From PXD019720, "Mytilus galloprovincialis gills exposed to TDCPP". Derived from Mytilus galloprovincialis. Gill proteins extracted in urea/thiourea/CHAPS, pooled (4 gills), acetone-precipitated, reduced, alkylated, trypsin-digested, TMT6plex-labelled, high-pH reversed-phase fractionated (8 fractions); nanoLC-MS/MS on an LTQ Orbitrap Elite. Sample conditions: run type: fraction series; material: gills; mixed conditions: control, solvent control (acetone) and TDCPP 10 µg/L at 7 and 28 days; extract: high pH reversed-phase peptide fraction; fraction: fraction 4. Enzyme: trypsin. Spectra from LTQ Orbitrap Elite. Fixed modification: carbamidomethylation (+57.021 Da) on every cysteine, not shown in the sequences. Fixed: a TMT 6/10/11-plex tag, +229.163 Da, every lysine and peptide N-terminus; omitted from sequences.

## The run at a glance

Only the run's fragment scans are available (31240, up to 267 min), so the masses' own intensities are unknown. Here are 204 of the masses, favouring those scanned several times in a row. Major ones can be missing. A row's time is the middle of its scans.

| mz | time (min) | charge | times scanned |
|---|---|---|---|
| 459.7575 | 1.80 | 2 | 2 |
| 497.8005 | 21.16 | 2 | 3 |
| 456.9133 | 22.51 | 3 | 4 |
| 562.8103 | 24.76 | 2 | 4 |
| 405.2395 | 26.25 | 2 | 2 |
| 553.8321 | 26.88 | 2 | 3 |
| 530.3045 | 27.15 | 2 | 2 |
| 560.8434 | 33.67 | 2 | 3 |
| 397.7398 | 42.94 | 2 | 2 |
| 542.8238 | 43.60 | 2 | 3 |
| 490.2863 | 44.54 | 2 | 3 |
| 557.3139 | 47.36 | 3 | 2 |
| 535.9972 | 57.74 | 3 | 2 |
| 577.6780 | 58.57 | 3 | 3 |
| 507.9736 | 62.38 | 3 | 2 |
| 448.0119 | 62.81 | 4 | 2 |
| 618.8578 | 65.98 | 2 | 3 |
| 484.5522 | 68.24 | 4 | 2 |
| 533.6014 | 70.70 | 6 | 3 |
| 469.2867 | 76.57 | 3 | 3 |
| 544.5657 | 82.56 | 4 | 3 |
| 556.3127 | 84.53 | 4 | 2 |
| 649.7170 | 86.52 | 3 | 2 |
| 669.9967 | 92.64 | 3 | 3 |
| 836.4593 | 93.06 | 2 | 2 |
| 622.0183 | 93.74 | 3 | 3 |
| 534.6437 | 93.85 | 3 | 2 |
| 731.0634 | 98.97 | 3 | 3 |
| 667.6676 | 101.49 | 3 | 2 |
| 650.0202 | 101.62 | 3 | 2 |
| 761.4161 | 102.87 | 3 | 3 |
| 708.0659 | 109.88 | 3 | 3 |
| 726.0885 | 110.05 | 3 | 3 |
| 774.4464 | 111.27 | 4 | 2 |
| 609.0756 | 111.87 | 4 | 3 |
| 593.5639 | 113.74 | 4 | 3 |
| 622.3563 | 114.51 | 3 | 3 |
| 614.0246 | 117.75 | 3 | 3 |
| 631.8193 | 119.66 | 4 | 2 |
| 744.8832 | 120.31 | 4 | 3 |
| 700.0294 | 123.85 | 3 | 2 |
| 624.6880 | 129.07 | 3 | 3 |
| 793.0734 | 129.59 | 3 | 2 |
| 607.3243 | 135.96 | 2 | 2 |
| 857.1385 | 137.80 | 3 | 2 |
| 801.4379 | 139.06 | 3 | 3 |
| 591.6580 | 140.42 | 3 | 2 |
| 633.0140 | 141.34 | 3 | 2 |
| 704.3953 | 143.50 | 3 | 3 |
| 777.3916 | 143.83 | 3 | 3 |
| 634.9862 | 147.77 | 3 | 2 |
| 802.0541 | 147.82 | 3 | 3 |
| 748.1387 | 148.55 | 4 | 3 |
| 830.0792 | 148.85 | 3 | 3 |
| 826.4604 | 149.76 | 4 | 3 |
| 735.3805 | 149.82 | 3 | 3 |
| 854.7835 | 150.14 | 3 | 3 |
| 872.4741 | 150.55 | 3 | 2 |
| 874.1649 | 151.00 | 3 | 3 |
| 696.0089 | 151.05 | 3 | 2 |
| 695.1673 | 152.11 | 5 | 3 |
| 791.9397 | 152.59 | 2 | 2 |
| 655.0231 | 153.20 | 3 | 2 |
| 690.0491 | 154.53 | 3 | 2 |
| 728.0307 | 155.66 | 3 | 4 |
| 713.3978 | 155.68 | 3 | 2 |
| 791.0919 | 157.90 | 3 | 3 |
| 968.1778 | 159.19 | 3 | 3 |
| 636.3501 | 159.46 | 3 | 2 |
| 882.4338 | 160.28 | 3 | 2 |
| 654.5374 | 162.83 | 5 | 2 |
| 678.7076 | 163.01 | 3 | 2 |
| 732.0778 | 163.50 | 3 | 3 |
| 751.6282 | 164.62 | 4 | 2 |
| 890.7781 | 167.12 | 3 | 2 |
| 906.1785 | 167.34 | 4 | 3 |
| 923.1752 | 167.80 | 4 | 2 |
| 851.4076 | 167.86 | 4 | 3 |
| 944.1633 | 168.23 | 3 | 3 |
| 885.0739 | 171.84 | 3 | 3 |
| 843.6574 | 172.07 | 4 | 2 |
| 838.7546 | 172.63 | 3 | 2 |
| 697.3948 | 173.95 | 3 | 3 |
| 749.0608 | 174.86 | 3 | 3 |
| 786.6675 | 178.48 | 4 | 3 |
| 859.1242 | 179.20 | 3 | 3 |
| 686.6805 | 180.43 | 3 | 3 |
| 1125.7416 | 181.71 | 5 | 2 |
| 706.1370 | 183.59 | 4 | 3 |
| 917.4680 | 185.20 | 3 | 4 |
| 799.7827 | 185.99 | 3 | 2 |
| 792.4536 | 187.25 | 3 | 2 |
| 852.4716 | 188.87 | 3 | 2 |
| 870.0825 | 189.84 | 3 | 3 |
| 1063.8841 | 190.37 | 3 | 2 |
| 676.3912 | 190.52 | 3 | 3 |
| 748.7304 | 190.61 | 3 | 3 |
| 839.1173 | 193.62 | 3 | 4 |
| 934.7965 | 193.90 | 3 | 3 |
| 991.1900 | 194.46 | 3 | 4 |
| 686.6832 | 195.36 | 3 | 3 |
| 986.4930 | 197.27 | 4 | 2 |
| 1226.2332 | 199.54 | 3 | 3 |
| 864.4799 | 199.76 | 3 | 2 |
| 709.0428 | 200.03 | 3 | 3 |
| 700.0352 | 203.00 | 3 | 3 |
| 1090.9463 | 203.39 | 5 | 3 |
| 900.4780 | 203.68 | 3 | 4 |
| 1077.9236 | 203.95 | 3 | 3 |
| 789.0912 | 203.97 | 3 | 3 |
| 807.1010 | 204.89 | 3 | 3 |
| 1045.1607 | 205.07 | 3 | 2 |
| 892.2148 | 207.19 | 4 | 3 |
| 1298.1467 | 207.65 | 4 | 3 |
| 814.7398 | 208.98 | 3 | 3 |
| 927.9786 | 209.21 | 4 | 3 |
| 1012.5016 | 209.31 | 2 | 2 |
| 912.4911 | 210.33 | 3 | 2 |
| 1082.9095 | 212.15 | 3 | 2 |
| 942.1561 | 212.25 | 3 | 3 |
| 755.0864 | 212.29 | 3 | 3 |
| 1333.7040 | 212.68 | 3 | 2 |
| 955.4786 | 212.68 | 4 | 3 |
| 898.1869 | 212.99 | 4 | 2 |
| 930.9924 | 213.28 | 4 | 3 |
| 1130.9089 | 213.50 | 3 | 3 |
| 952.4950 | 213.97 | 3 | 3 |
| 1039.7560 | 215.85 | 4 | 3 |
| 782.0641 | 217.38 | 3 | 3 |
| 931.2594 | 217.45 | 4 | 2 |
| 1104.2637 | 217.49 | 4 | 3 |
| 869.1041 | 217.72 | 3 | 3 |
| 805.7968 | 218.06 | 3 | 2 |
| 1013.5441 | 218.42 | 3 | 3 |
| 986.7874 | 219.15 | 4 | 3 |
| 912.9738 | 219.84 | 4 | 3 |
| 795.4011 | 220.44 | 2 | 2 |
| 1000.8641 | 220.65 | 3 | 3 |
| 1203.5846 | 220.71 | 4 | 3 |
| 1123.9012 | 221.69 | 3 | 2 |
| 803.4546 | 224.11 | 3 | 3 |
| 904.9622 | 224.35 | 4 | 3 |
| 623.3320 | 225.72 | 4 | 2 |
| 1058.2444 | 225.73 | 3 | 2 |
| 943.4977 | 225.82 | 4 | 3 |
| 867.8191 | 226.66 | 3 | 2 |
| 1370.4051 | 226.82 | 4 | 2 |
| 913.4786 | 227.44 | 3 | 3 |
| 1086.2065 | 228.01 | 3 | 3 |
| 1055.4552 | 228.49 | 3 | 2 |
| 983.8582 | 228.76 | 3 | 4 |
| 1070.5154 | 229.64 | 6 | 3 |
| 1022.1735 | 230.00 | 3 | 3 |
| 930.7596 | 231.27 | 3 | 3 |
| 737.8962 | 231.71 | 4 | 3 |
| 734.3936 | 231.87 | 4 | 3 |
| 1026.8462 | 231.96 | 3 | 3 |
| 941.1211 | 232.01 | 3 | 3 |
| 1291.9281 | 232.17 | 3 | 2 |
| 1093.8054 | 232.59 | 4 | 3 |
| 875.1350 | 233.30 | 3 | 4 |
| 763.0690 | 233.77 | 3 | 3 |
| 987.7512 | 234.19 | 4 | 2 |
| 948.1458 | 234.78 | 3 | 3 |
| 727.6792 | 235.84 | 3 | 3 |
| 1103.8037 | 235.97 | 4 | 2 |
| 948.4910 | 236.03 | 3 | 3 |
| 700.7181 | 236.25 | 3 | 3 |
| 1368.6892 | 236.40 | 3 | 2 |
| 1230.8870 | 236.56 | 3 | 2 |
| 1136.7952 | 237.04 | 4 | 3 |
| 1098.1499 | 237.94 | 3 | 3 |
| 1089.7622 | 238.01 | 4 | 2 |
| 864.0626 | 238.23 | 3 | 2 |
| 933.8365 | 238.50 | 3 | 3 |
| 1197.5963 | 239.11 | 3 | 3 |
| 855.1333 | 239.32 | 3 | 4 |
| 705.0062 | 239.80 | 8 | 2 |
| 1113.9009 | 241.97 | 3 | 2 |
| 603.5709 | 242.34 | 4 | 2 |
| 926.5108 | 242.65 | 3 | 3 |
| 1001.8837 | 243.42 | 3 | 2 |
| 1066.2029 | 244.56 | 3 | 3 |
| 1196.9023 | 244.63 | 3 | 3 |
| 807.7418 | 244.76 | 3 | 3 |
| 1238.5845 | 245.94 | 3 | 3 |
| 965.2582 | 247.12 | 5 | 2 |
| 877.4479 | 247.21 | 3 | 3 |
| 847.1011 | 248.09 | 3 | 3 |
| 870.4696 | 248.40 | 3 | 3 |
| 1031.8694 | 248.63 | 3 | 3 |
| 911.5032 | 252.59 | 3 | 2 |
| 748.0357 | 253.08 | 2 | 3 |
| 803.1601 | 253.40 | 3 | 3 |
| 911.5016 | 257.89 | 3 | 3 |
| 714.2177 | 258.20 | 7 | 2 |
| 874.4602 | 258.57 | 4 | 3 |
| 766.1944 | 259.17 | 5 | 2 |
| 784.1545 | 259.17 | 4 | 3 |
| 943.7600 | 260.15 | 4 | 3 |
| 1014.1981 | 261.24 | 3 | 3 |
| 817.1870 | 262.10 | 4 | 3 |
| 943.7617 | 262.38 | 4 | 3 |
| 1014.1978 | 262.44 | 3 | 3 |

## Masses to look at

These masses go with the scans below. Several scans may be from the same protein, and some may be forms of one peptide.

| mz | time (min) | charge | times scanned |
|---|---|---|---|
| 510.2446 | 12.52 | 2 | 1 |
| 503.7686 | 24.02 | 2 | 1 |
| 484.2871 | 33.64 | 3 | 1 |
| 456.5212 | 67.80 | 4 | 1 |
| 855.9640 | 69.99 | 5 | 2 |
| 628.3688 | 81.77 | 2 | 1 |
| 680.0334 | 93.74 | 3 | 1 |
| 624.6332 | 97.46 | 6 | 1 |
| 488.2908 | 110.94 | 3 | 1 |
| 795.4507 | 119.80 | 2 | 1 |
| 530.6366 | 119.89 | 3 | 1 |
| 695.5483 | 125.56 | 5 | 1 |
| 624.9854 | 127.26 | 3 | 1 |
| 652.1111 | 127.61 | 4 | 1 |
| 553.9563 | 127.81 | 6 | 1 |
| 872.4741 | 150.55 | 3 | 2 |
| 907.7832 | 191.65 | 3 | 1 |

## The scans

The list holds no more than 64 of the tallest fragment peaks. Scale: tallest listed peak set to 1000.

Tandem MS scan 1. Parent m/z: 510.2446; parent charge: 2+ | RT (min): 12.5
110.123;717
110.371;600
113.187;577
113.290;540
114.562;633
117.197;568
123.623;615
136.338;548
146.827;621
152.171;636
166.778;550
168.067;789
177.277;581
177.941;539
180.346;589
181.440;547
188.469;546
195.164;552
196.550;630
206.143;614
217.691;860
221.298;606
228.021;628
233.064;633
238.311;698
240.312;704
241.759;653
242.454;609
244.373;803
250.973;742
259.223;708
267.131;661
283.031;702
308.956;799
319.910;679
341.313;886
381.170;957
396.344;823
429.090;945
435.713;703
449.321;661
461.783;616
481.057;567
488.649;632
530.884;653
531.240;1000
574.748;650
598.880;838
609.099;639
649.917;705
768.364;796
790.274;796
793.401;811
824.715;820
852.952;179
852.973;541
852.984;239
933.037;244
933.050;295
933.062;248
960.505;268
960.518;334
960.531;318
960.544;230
Matched peaks: nothing assigned
Suggested sequence: unassigned

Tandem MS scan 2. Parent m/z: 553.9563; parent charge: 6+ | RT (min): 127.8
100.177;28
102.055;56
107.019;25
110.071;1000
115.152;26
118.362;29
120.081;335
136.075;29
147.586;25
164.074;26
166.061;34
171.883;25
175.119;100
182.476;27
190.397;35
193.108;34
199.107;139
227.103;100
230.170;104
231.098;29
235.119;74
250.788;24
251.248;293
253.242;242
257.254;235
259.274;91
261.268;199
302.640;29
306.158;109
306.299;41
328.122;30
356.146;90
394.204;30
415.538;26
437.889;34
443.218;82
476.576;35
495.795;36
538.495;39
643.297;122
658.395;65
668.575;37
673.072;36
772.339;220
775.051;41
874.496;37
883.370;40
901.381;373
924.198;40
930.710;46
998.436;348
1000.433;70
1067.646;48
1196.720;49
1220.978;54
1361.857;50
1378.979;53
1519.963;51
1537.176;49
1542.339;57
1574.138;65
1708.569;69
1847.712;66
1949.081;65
Matched peaks: y1 (175.119), y2 (306.158), y3 (443.218), y5 (643.297), y6 (772.339), y7 (901.381), y8 (998.436), y7-18 (883.370), int. PE-28 (199.107), int. PE (227.103), int. TE (231.098), int. HP (235.119), int. PEE (356.146), Imm-E (102.055), Imm-H (110.071), Imm-F (120.081), intact tag (230.170)
Suggested sequence: DGKLDKTEFSDFLHPEEAEHMR
Probability correct: 90%
Source protein: Reticulocalbin-3 (MGAL_10B092212B, A0A8B6GTM1)

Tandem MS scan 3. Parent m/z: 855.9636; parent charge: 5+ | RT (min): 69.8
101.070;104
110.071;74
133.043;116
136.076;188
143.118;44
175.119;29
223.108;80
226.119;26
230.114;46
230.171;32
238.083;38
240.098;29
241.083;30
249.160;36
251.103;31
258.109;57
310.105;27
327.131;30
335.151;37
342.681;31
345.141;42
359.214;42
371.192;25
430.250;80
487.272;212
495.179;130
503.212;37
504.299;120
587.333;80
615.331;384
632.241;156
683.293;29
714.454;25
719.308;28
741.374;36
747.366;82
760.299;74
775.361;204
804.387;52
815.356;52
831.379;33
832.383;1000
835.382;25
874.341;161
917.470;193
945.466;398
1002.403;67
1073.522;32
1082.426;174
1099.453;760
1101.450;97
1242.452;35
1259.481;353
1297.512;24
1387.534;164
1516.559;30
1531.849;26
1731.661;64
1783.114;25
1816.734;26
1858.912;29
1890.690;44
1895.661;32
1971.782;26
Matched peaks: y1 (175.119), y2 (335.151), y3 (495.179), y4 (632.241), y5 (760.299), y6 (874.341), y7 (1002.403), y8 (1099.453), y9 (1259.481), y10 (1387.534), y13 (1731.661), b1 (359.214), b2 (430.250), b3 (487.272), b4 (615.331), b5 (775.361), b6 (832.383), b7 (945.466), b8 (1073.522), y8-17 (1082.426), y9-17 (1242.452), b6-17 (815.356), a4 (587.333), a5 (747.366), a6 (804.387), a7 (917.470), int. SY-28 (223.108), int. PQ (226.119), int. QE-28 (230.114), int. QE-18 (240.098), int. SY (251.103), int. QE (258.109), int. QES-18 (327.131), int. QES (345.141), int. IQE (371.192), Imm-Q (101.070), Imm-H (110.071), Imm-C(cam) (133.043), Imm-Y (136.076), intact tag (230.171)
Suggested sequence: EAGQCGIQESYLTCAHVNHCTNEQCPQNQHCCR
Probability correct: 99%
Source protein: Antistasin-like domain-containing protein (MGAL_10B069366, A0A8B6BW56)

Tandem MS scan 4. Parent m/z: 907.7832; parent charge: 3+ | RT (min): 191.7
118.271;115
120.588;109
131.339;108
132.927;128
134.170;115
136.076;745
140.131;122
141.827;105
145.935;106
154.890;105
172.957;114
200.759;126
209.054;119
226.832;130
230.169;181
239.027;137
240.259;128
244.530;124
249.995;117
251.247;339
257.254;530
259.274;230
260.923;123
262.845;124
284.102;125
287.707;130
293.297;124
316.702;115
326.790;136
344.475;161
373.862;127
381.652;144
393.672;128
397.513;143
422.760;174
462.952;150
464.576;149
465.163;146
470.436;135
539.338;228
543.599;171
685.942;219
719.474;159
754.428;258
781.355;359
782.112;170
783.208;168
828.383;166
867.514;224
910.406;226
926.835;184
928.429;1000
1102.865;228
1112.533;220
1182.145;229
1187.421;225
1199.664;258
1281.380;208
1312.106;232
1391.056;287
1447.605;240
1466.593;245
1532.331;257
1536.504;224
Matched peaks: y2 (539.338), y4 (754.428), y5 (867.514), b5 (781.355), b6 (928.429), b6-18 (910.406), Imm-Y (136.076), intact tag (230.169)
Suggested sequence: DEYGSFYN[Deamidated]GDSYIILNTYK
Probability correct: 60%
Source protein: Actin-modulator (MGAL_10B092197A, A0A8B6E885), if the peptide is right

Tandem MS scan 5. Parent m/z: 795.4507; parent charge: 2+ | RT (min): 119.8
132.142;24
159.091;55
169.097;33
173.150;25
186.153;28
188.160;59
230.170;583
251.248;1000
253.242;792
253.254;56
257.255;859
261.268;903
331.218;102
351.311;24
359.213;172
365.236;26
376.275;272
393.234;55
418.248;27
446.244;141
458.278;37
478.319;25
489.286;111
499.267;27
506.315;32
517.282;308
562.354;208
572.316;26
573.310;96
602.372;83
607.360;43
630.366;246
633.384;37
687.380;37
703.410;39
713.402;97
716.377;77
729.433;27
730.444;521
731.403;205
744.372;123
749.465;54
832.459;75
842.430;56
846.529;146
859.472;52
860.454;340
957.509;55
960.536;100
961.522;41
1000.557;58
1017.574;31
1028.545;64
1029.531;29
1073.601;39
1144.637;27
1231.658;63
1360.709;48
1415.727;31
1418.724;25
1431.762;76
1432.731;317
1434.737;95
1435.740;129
Matched peaks: y1 (376.275), y2 (562.354), y4 (730.444), y6 (960.536), b1 (359.213), b2 (446.244), b3 (517.282), b4 (630.366), b6 (860.454), b7 (957.509), b8 (1028.545), b3-18 (499.267), b5-18 (713.402), a1 (331.218), a2 (418.248), a3 (489.286), a4 (602.372), a6 (832.459), a8 (1000.557), Imm-W (159.091), intact tag (230.170)
Suggested sequence: ESALTEPAWK
Probability correct: 99%
Source protein: Actin-modulator (MGAL_10B092197A, A0A8B6E885)

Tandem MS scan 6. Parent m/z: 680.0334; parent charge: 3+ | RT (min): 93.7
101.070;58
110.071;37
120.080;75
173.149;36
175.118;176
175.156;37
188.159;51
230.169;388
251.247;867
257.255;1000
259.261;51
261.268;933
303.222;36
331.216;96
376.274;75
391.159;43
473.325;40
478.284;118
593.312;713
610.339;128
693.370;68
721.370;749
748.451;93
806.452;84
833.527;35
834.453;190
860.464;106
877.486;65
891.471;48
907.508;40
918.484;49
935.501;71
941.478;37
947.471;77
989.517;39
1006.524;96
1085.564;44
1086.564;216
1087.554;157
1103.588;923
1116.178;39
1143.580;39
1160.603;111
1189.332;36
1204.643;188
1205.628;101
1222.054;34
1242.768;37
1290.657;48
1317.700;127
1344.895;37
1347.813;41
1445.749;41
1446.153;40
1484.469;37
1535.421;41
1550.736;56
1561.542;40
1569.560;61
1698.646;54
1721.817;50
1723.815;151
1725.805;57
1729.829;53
Matched peaks: y1 (175.118), y4 (748.451), y5 (877.486), y6 (1006.524), y7 (1103.588), y8 (1204.643), b1 (331.216), b2 (478.284), b3 (593.312), b4 (721.370), b5 (834.453), b6 (935.501), y5-17 (860.464), y6-17 (989.517), y7-18 (1085.564), y7-17 (1086.564), b6-17 (918.484), b8-18 (1143.580), a1 (303.222), a4 (693.370), a6 (907.508), int. FDQ (391.159), Imm-Q (101.070), Imm-F (120.080), intact tag (230.169)
Suggested sequence: TFDQLTPEESKER
Probability correct: 99%
Source protein: Reticulocalbin-3 (MGAL_10B092212B, A0A8B6GTM1)

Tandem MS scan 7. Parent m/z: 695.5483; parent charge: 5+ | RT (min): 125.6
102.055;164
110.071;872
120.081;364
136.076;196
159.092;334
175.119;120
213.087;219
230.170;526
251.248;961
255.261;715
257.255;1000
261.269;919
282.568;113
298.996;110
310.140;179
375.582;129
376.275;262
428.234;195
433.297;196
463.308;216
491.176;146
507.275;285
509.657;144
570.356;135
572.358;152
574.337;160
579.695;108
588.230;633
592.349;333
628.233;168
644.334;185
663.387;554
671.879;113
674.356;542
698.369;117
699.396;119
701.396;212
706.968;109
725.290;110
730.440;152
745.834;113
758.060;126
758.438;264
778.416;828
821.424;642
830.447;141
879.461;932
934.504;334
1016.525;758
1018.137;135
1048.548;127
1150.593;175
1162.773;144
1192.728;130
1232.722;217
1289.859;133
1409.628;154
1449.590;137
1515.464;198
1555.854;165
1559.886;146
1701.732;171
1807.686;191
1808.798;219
Matched peaks: y1 (376.275), y2 (463.308), y3 (592.349), y4 (663.387), y5 (778.416), y6 (879.461), y7 (1016.525), y10 (1409.628), y3-18 (574.337), b2-64 (428.234), int. PPD (310.140), int. PDYD (491.176), int. VKD (572.358), int. PPDYD (588.230), int. PDYDH (628.233), int. PPDYDH (725.290), int. VKDW (758.438), Imm-E (102.055), Imm-H (110.071), Imm-Y (136.076), Imm-W (159.092), intact tag (230.170)
Suggested sequence: M[Oxidation]DHEEVKDWIIPPDYDHTDAESK
Probability correct: 90%
Source protein: Reticulocalbin-3 (MGAL_10B092212B, A0A8B6GTM1)

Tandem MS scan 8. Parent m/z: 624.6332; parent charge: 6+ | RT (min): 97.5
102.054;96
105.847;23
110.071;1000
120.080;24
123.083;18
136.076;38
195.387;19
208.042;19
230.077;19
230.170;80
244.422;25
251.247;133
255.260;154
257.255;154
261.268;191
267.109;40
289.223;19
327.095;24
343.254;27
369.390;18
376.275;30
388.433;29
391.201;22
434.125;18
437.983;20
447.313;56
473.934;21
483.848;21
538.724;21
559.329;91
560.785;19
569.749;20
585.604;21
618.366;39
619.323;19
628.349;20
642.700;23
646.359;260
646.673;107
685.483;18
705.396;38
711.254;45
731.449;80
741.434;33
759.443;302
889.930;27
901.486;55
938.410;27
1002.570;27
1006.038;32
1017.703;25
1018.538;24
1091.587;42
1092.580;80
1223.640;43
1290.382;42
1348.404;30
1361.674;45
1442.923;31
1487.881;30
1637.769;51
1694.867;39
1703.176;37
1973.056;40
Matched peaks: y1 (376.275), y2 (447.313), y4 (705.396), b1 (343.254), b3 (559.329), b4 (646.359), b5 (759.443), y6-17 (901.486), b4-18 (628.349), b5-18 (741.434), a4 (618.366), a5 (731.449), int. ND (230.077), int. HE (267.109), Imm-E (102.054), Imm-H (110.071), Imm-F (120.080), Imm-Y (136.076), intact tag (230.170)
Suggested sequence: LSESLHEEEGEHNNDYDHEAFLGREEAK
Probability correct: 90%
Source protein: Reticulocalbin-3 (MGAL_10B092212B, A0A8B6GTM1)

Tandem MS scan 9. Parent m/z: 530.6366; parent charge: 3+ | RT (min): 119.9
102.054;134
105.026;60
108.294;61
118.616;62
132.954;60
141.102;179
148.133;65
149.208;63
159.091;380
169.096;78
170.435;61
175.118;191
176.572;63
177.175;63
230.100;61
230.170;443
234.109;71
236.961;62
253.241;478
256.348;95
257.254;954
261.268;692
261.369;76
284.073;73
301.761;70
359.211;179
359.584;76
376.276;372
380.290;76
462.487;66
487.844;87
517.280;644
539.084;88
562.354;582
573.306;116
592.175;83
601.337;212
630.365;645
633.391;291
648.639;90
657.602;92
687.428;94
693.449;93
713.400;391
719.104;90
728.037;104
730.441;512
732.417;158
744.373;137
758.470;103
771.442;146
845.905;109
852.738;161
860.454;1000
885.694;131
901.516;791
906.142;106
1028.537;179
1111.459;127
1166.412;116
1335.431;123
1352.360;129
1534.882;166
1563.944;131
The same neutral mass as scan 5, in a different charge state and at about the same time. Shared peaks include that scan's b1, b3, b4, b6, b8, y1, y2 and y4.
Matched peaks: y1 (376.276), y2 (562.354), y3 (633.391), y4 (730.441), b1 (359.211), b3 (517.280), b4 (630.365), b6 (860.454), b8 (1028.537), b5-18 (713.400), Imm-E (102.054), Imm-W (159.091), intact tag (230.170)
Suggested sequence: ESALTEPAWK
Probability correct: 99%
Source protein: Actin-modulator (MGAL_10B092197A, A0A8B6E885)

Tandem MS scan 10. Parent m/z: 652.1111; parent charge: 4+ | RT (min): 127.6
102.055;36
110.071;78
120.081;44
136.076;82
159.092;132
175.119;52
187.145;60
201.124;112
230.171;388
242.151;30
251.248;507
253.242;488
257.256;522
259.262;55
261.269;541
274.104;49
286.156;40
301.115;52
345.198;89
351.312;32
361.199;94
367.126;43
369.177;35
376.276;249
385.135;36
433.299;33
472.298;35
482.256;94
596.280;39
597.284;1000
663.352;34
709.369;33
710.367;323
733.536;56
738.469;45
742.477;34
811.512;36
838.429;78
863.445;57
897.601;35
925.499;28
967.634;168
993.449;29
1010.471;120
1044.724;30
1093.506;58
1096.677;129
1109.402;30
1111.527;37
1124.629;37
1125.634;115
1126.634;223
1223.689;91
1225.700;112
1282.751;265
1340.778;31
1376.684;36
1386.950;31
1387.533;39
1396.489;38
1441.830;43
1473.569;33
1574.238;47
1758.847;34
Matched peaks: y1 (376.276), y2 (733.536), y4 (967.634), y5 (1096.677), y6 (1282.751), b1 (345.198), b2 (482.256), b3 (597.284), b4 (710.367), b5 (838.429), b7 (1010.471), b8 (1111.527), b7-17 (993.449), b8-18 (1093.506), int. GDT (274.104), int. QGD (301.115), Imm-E (102.055), Imm-H (110.071), Imm-Y (136.076), Imm-W (159.092), intact tag (230.171)
Suggested sequence: DHDIQGDTLVWEAYKK
Probability correct: 99%
Source protein: Reticulocalbin-3 (MGAL_10B092212B, A0A8B6GTM1)

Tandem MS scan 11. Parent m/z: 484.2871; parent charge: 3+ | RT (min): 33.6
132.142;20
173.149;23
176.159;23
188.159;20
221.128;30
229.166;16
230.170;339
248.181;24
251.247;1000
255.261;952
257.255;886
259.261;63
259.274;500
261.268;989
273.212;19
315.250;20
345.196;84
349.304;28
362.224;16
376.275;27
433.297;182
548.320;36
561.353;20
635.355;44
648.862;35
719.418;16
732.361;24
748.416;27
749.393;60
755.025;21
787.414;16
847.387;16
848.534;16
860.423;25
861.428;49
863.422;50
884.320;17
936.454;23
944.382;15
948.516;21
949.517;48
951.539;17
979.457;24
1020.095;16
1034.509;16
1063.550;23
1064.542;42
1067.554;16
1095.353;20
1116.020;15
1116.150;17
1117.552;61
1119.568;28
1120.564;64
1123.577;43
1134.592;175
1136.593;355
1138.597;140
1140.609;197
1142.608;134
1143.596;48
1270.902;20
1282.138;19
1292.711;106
Matched peaks: y1 (376.275), y2 (433.297), y3 (548.320), y4 (635.355), y5 (749.393), b1 (345.196), intact tag (230.170)
Suggested sequence: DKNSDGK
Probability correct: 90%
Source protein: Reticulocalbin-3 (MGAL_10B092212B, A0A8B6GTM1)

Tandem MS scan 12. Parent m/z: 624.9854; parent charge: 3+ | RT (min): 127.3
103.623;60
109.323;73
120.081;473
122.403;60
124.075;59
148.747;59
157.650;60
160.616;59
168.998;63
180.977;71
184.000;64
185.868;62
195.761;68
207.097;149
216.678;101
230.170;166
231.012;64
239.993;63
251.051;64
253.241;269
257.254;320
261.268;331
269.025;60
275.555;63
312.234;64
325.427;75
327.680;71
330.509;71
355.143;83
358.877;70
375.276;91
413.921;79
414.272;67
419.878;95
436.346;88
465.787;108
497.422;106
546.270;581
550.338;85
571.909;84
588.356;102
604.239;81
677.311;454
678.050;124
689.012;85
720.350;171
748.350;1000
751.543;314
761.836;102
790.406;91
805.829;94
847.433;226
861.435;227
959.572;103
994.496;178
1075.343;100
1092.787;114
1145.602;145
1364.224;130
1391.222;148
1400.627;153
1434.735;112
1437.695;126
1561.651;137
Matched peaks: b3 (546.270), b4 (677.311), b5 (748.350), b6 (861.435), y3-18 (588.356), y5-18 (790.406), y6-18 (847.433), y7-18 (994.496), a5 (720.350), Imm-F (120.081), intact tag (230.170)
Suggested sequence: DSNMALFGSDTEK
Probability correct: 90%
Source protein: Actin-modulator (MGAL_10B092197A, A0A8B6E885)

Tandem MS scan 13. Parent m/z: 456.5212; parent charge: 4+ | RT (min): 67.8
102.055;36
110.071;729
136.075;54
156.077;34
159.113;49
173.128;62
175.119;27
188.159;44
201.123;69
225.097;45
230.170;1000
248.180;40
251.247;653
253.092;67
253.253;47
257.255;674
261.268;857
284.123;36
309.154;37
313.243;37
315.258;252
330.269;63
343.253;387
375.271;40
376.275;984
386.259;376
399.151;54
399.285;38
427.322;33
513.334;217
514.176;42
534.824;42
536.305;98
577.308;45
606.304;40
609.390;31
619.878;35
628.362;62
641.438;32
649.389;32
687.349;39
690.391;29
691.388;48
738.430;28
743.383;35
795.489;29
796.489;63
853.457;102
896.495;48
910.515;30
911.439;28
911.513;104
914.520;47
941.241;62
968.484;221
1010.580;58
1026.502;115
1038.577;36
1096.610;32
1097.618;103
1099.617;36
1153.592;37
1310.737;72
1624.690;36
Matched peaks: y1 (376.275), y2 (513.334), y3 (628.362), y4 (743.383), y7 (1026.502), b1 (343.253), b3(2+) (399.285), b8 (1310.737), y6-18 (911.439), a1 (315.258), int. PGE (284.123), int. PGED (399.151), int. PGEDD (514.176), int. PKPG (609.390), int. PKPGE (738.430), int. PKPGED (853.457), Imm-E (102.055), Imm-H (110.071), intact tag (230.170)
Suggested sequence: IPKPGEDDHK
Probability correct: 99%
Source protein: Reticulocalbin-3 (MGAL_10B092212B, A0A8B6GTM1)

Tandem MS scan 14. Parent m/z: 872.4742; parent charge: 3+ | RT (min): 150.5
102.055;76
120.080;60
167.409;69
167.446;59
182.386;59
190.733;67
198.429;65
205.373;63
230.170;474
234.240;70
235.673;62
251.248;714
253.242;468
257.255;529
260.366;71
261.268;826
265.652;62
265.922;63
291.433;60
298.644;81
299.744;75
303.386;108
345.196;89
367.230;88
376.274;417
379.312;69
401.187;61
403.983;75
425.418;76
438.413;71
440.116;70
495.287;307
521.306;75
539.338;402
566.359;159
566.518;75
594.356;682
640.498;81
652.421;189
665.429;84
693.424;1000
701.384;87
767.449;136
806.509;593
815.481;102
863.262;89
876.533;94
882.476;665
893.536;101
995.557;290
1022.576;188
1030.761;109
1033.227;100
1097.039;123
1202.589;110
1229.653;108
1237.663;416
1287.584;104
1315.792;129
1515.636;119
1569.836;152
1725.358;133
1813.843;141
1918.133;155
Matched peaks: y1 (376.274), y2 (539.338), y3 (652.421), y4 (767.449), y5 (882.476), y6 (995.557), y8 (1237.663), b1 (367.230), b3 (495.287), b4 (594.356), b5 (693.424), b6 (806.509), b7 (893.536), b8 (1022.576), a4 (566.359), a5 (665.429), Imm-E (102.055), intact tag (230.170)
Suggested sequence: HGAVVLSEENLNQLDDLYK
Probability correct: 99%
Source protein: Caprin-1 (MGAL_10B085998, A0A8B6D5B7)

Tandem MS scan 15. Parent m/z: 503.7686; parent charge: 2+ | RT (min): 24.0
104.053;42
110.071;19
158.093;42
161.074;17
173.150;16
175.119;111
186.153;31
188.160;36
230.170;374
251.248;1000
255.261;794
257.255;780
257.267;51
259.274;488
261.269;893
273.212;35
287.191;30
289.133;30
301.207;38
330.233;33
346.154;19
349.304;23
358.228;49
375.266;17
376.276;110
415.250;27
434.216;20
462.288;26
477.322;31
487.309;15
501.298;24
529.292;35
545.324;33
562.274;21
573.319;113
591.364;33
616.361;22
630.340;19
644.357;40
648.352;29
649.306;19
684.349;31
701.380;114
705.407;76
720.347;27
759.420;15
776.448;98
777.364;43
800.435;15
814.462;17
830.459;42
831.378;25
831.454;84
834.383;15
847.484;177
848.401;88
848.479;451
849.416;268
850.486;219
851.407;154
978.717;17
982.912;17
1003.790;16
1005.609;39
Matched peaks: y1 (175.119), y4 (434.216), y5 (562.274), y6 (649.306), y7 (720.347), b1 (287.191), b2 (358.228), b4 (573.319), b5 (644.357), b6 (701.380), y1-17 (158.093), y2-17 (289.133), y3-17 (346.154), b6-17 (684.349), a2 (330.233), a4 (545.324), a5 (616.361), Imm-M (104.053), intact tag (230.170)
Suggested sequence: GASQAGMR
Probability correct: 90%
Source protein: Uncharacterized protein (MGAL_10B046618, A0A8B6EAN8)

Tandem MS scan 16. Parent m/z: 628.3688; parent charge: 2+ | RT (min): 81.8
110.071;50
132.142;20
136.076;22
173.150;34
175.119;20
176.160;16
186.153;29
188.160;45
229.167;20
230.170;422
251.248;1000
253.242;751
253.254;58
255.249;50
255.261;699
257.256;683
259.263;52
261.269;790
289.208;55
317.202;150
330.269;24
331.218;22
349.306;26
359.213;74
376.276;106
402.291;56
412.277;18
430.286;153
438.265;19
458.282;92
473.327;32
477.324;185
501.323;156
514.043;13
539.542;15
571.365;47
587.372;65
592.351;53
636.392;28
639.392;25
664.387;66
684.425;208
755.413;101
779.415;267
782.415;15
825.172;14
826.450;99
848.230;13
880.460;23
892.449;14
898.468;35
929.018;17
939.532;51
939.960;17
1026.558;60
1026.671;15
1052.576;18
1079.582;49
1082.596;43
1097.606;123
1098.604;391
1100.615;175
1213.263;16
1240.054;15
Matched peaks: y1 (376.276), y2 (477.324), y3 (592.351), y4 (755.413), y5 (826.450), y6 (939.532), b1 (317.202), b2 (430.286), b3 (501.323), b4 (664.387), b5 (779.415), b6 (880.460), b2-18 (412.277), a1 (289.208), a2 (402.291), a3 (473.327), a4 (636.392), Imm-Y (136.076), intact tag (230.170)
Suggested sequence: SLAYDTK
Probability correct: 99%
Source protein: Succinate dehydrogenase (Ubiquinone) flavoprotein subunit (MGAL_10B018239, A0A8B6D2H6)

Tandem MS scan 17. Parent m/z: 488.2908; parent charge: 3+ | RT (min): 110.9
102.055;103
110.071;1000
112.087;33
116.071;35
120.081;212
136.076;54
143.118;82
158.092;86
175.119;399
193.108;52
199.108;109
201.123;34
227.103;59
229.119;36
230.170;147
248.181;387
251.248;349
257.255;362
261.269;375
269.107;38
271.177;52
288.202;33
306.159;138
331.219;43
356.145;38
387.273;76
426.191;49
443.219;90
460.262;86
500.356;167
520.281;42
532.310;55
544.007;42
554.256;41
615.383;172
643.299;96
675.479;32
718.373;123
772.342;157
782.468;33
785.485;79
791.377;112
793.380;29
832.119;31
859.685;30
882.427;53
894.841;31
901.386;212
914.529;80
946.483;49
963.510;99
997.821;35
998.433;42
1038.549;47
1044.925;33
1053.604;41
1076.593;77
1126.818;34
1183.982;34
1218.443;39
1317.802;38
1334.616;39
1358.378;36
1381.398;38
Matched peaks: y1 (175.119), y2 (288.202), y3 (387.273), y4 (500.356), y5 (615.383), y7 (785.485), y8 (914.529), b6 (963.510), b7 (1076.593), y1-17 (158.092), y2-17 (271.177), y9-17 (1053.604), b2-17 (532.310), b4-17 (718.373), b6-17 (946.483), Imm-E (102.055), Imm-R-17 (112.087), Imm-Y (136.076), intact tag (230.170)
Suggested sequence: YREGLDLVIR
Probability correct: 95%
Could also be: YREGLDLVLR [5%]
Leucine and isoleucine cannot be told apart here.
Source protein: ABC-type glutathione-S-conjugate transporter (MGAL_10B069087, A0A8B6BQI9)

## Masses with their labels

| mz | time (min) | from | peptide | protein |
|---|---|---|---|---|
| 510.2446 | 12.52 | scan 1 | no label | - |
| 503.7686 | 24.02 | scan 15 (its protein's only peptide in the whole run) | GASQAGMR | Uncharacterized protein (A0A8B6EAN8) (rests on one peptide) |
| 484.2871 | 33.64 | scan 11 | DKNSDGK | Reticulocalbin-3 (A0A8B6GTM1) |
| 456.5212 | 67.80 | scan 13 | IPKPGEDDHK | Reticulocalbin-3 (A0A8B6GTM1) |
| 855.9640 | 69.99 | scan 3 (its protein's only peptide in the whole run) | EAGQCGIQESYLTCAHVNHCTNEQCPQNQHCCR | Antistasin-like domain-containing protein (A0A8B6BW56) (rests on one peptide) |
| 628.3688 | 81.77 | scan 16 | SLAYDTK | Succinate dehydrogenase (Ubiquinone) flavoprotein subunit (A0A8B6D2H6) |
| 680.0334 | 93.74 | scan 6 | TFDQLTPEESKER | Reticulocalbin-3 (A0A8B6GTM1) |
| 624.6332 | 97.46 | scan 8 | LSESLHEEEGEHNNDYDHEAFLGREEAK | Reticulocalbin-3 (A0A8B6GTM1) |
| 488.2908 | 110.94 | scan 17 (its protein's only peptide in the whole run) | YREGLDLVIR | ABC-type glutathione-S-conjugate transporter (A0A8B6BQI9) (rests on one peptide) |
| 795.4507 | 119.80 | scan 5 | ESALTEPAWK | Actin-modulator (A0A8B6E885) |
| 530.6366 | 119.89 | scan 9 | ESALTEPAWK | Actin-modulator (A0A8B6E885) |
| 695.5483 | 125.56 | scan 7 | M[Oxidation]DHEEVKDWIIPPDYDHTDAESK | Reticulocalbin-3 (A0A8B6GTM1) |
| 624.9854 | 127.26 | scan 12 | DSNMALFGSDTEK | Actin-modulator (A0A8B6E885) |
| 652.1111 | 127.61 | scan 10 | DHDIQGDTLVWEAYKK | Reticulocalbin-3 (A0A8B6GTM1) |
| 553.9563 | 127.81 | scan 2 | DGKLDKTEFSDFLHPEEAEHMR | Reticulocalbin-3 (A0A8B6GTM1) |
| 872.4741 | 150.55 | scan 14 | HGAVVLSEENLNQLDDLYK | Caprin-1 (A0A8B6D5B7) |
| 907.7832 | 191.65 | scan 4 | DEYGSFYN[Deamidated]GDSYIILNTYK (uncertain) | Actin-modulator (A0A8B6E885), if the peptide is right |

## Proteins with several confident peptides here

- Scans 2, 6, 7, 8, 10, 11 and 13: 7 peptides of Reticulocalbin-3 (MGAL_10B092212B, A0A8B6GTM1). These scans cover residues 21-30, 38-78, 121-136, 174-195 and 247-276 of its 320 residues.
- Scans 5, 9 and 12: 2 peptides of Actin-modulator (MGAL_10B092197A, A0A8B6E885). These scans cover residues 14-26 and 31-40 of its 368 residues. Scan 4 may belong here too.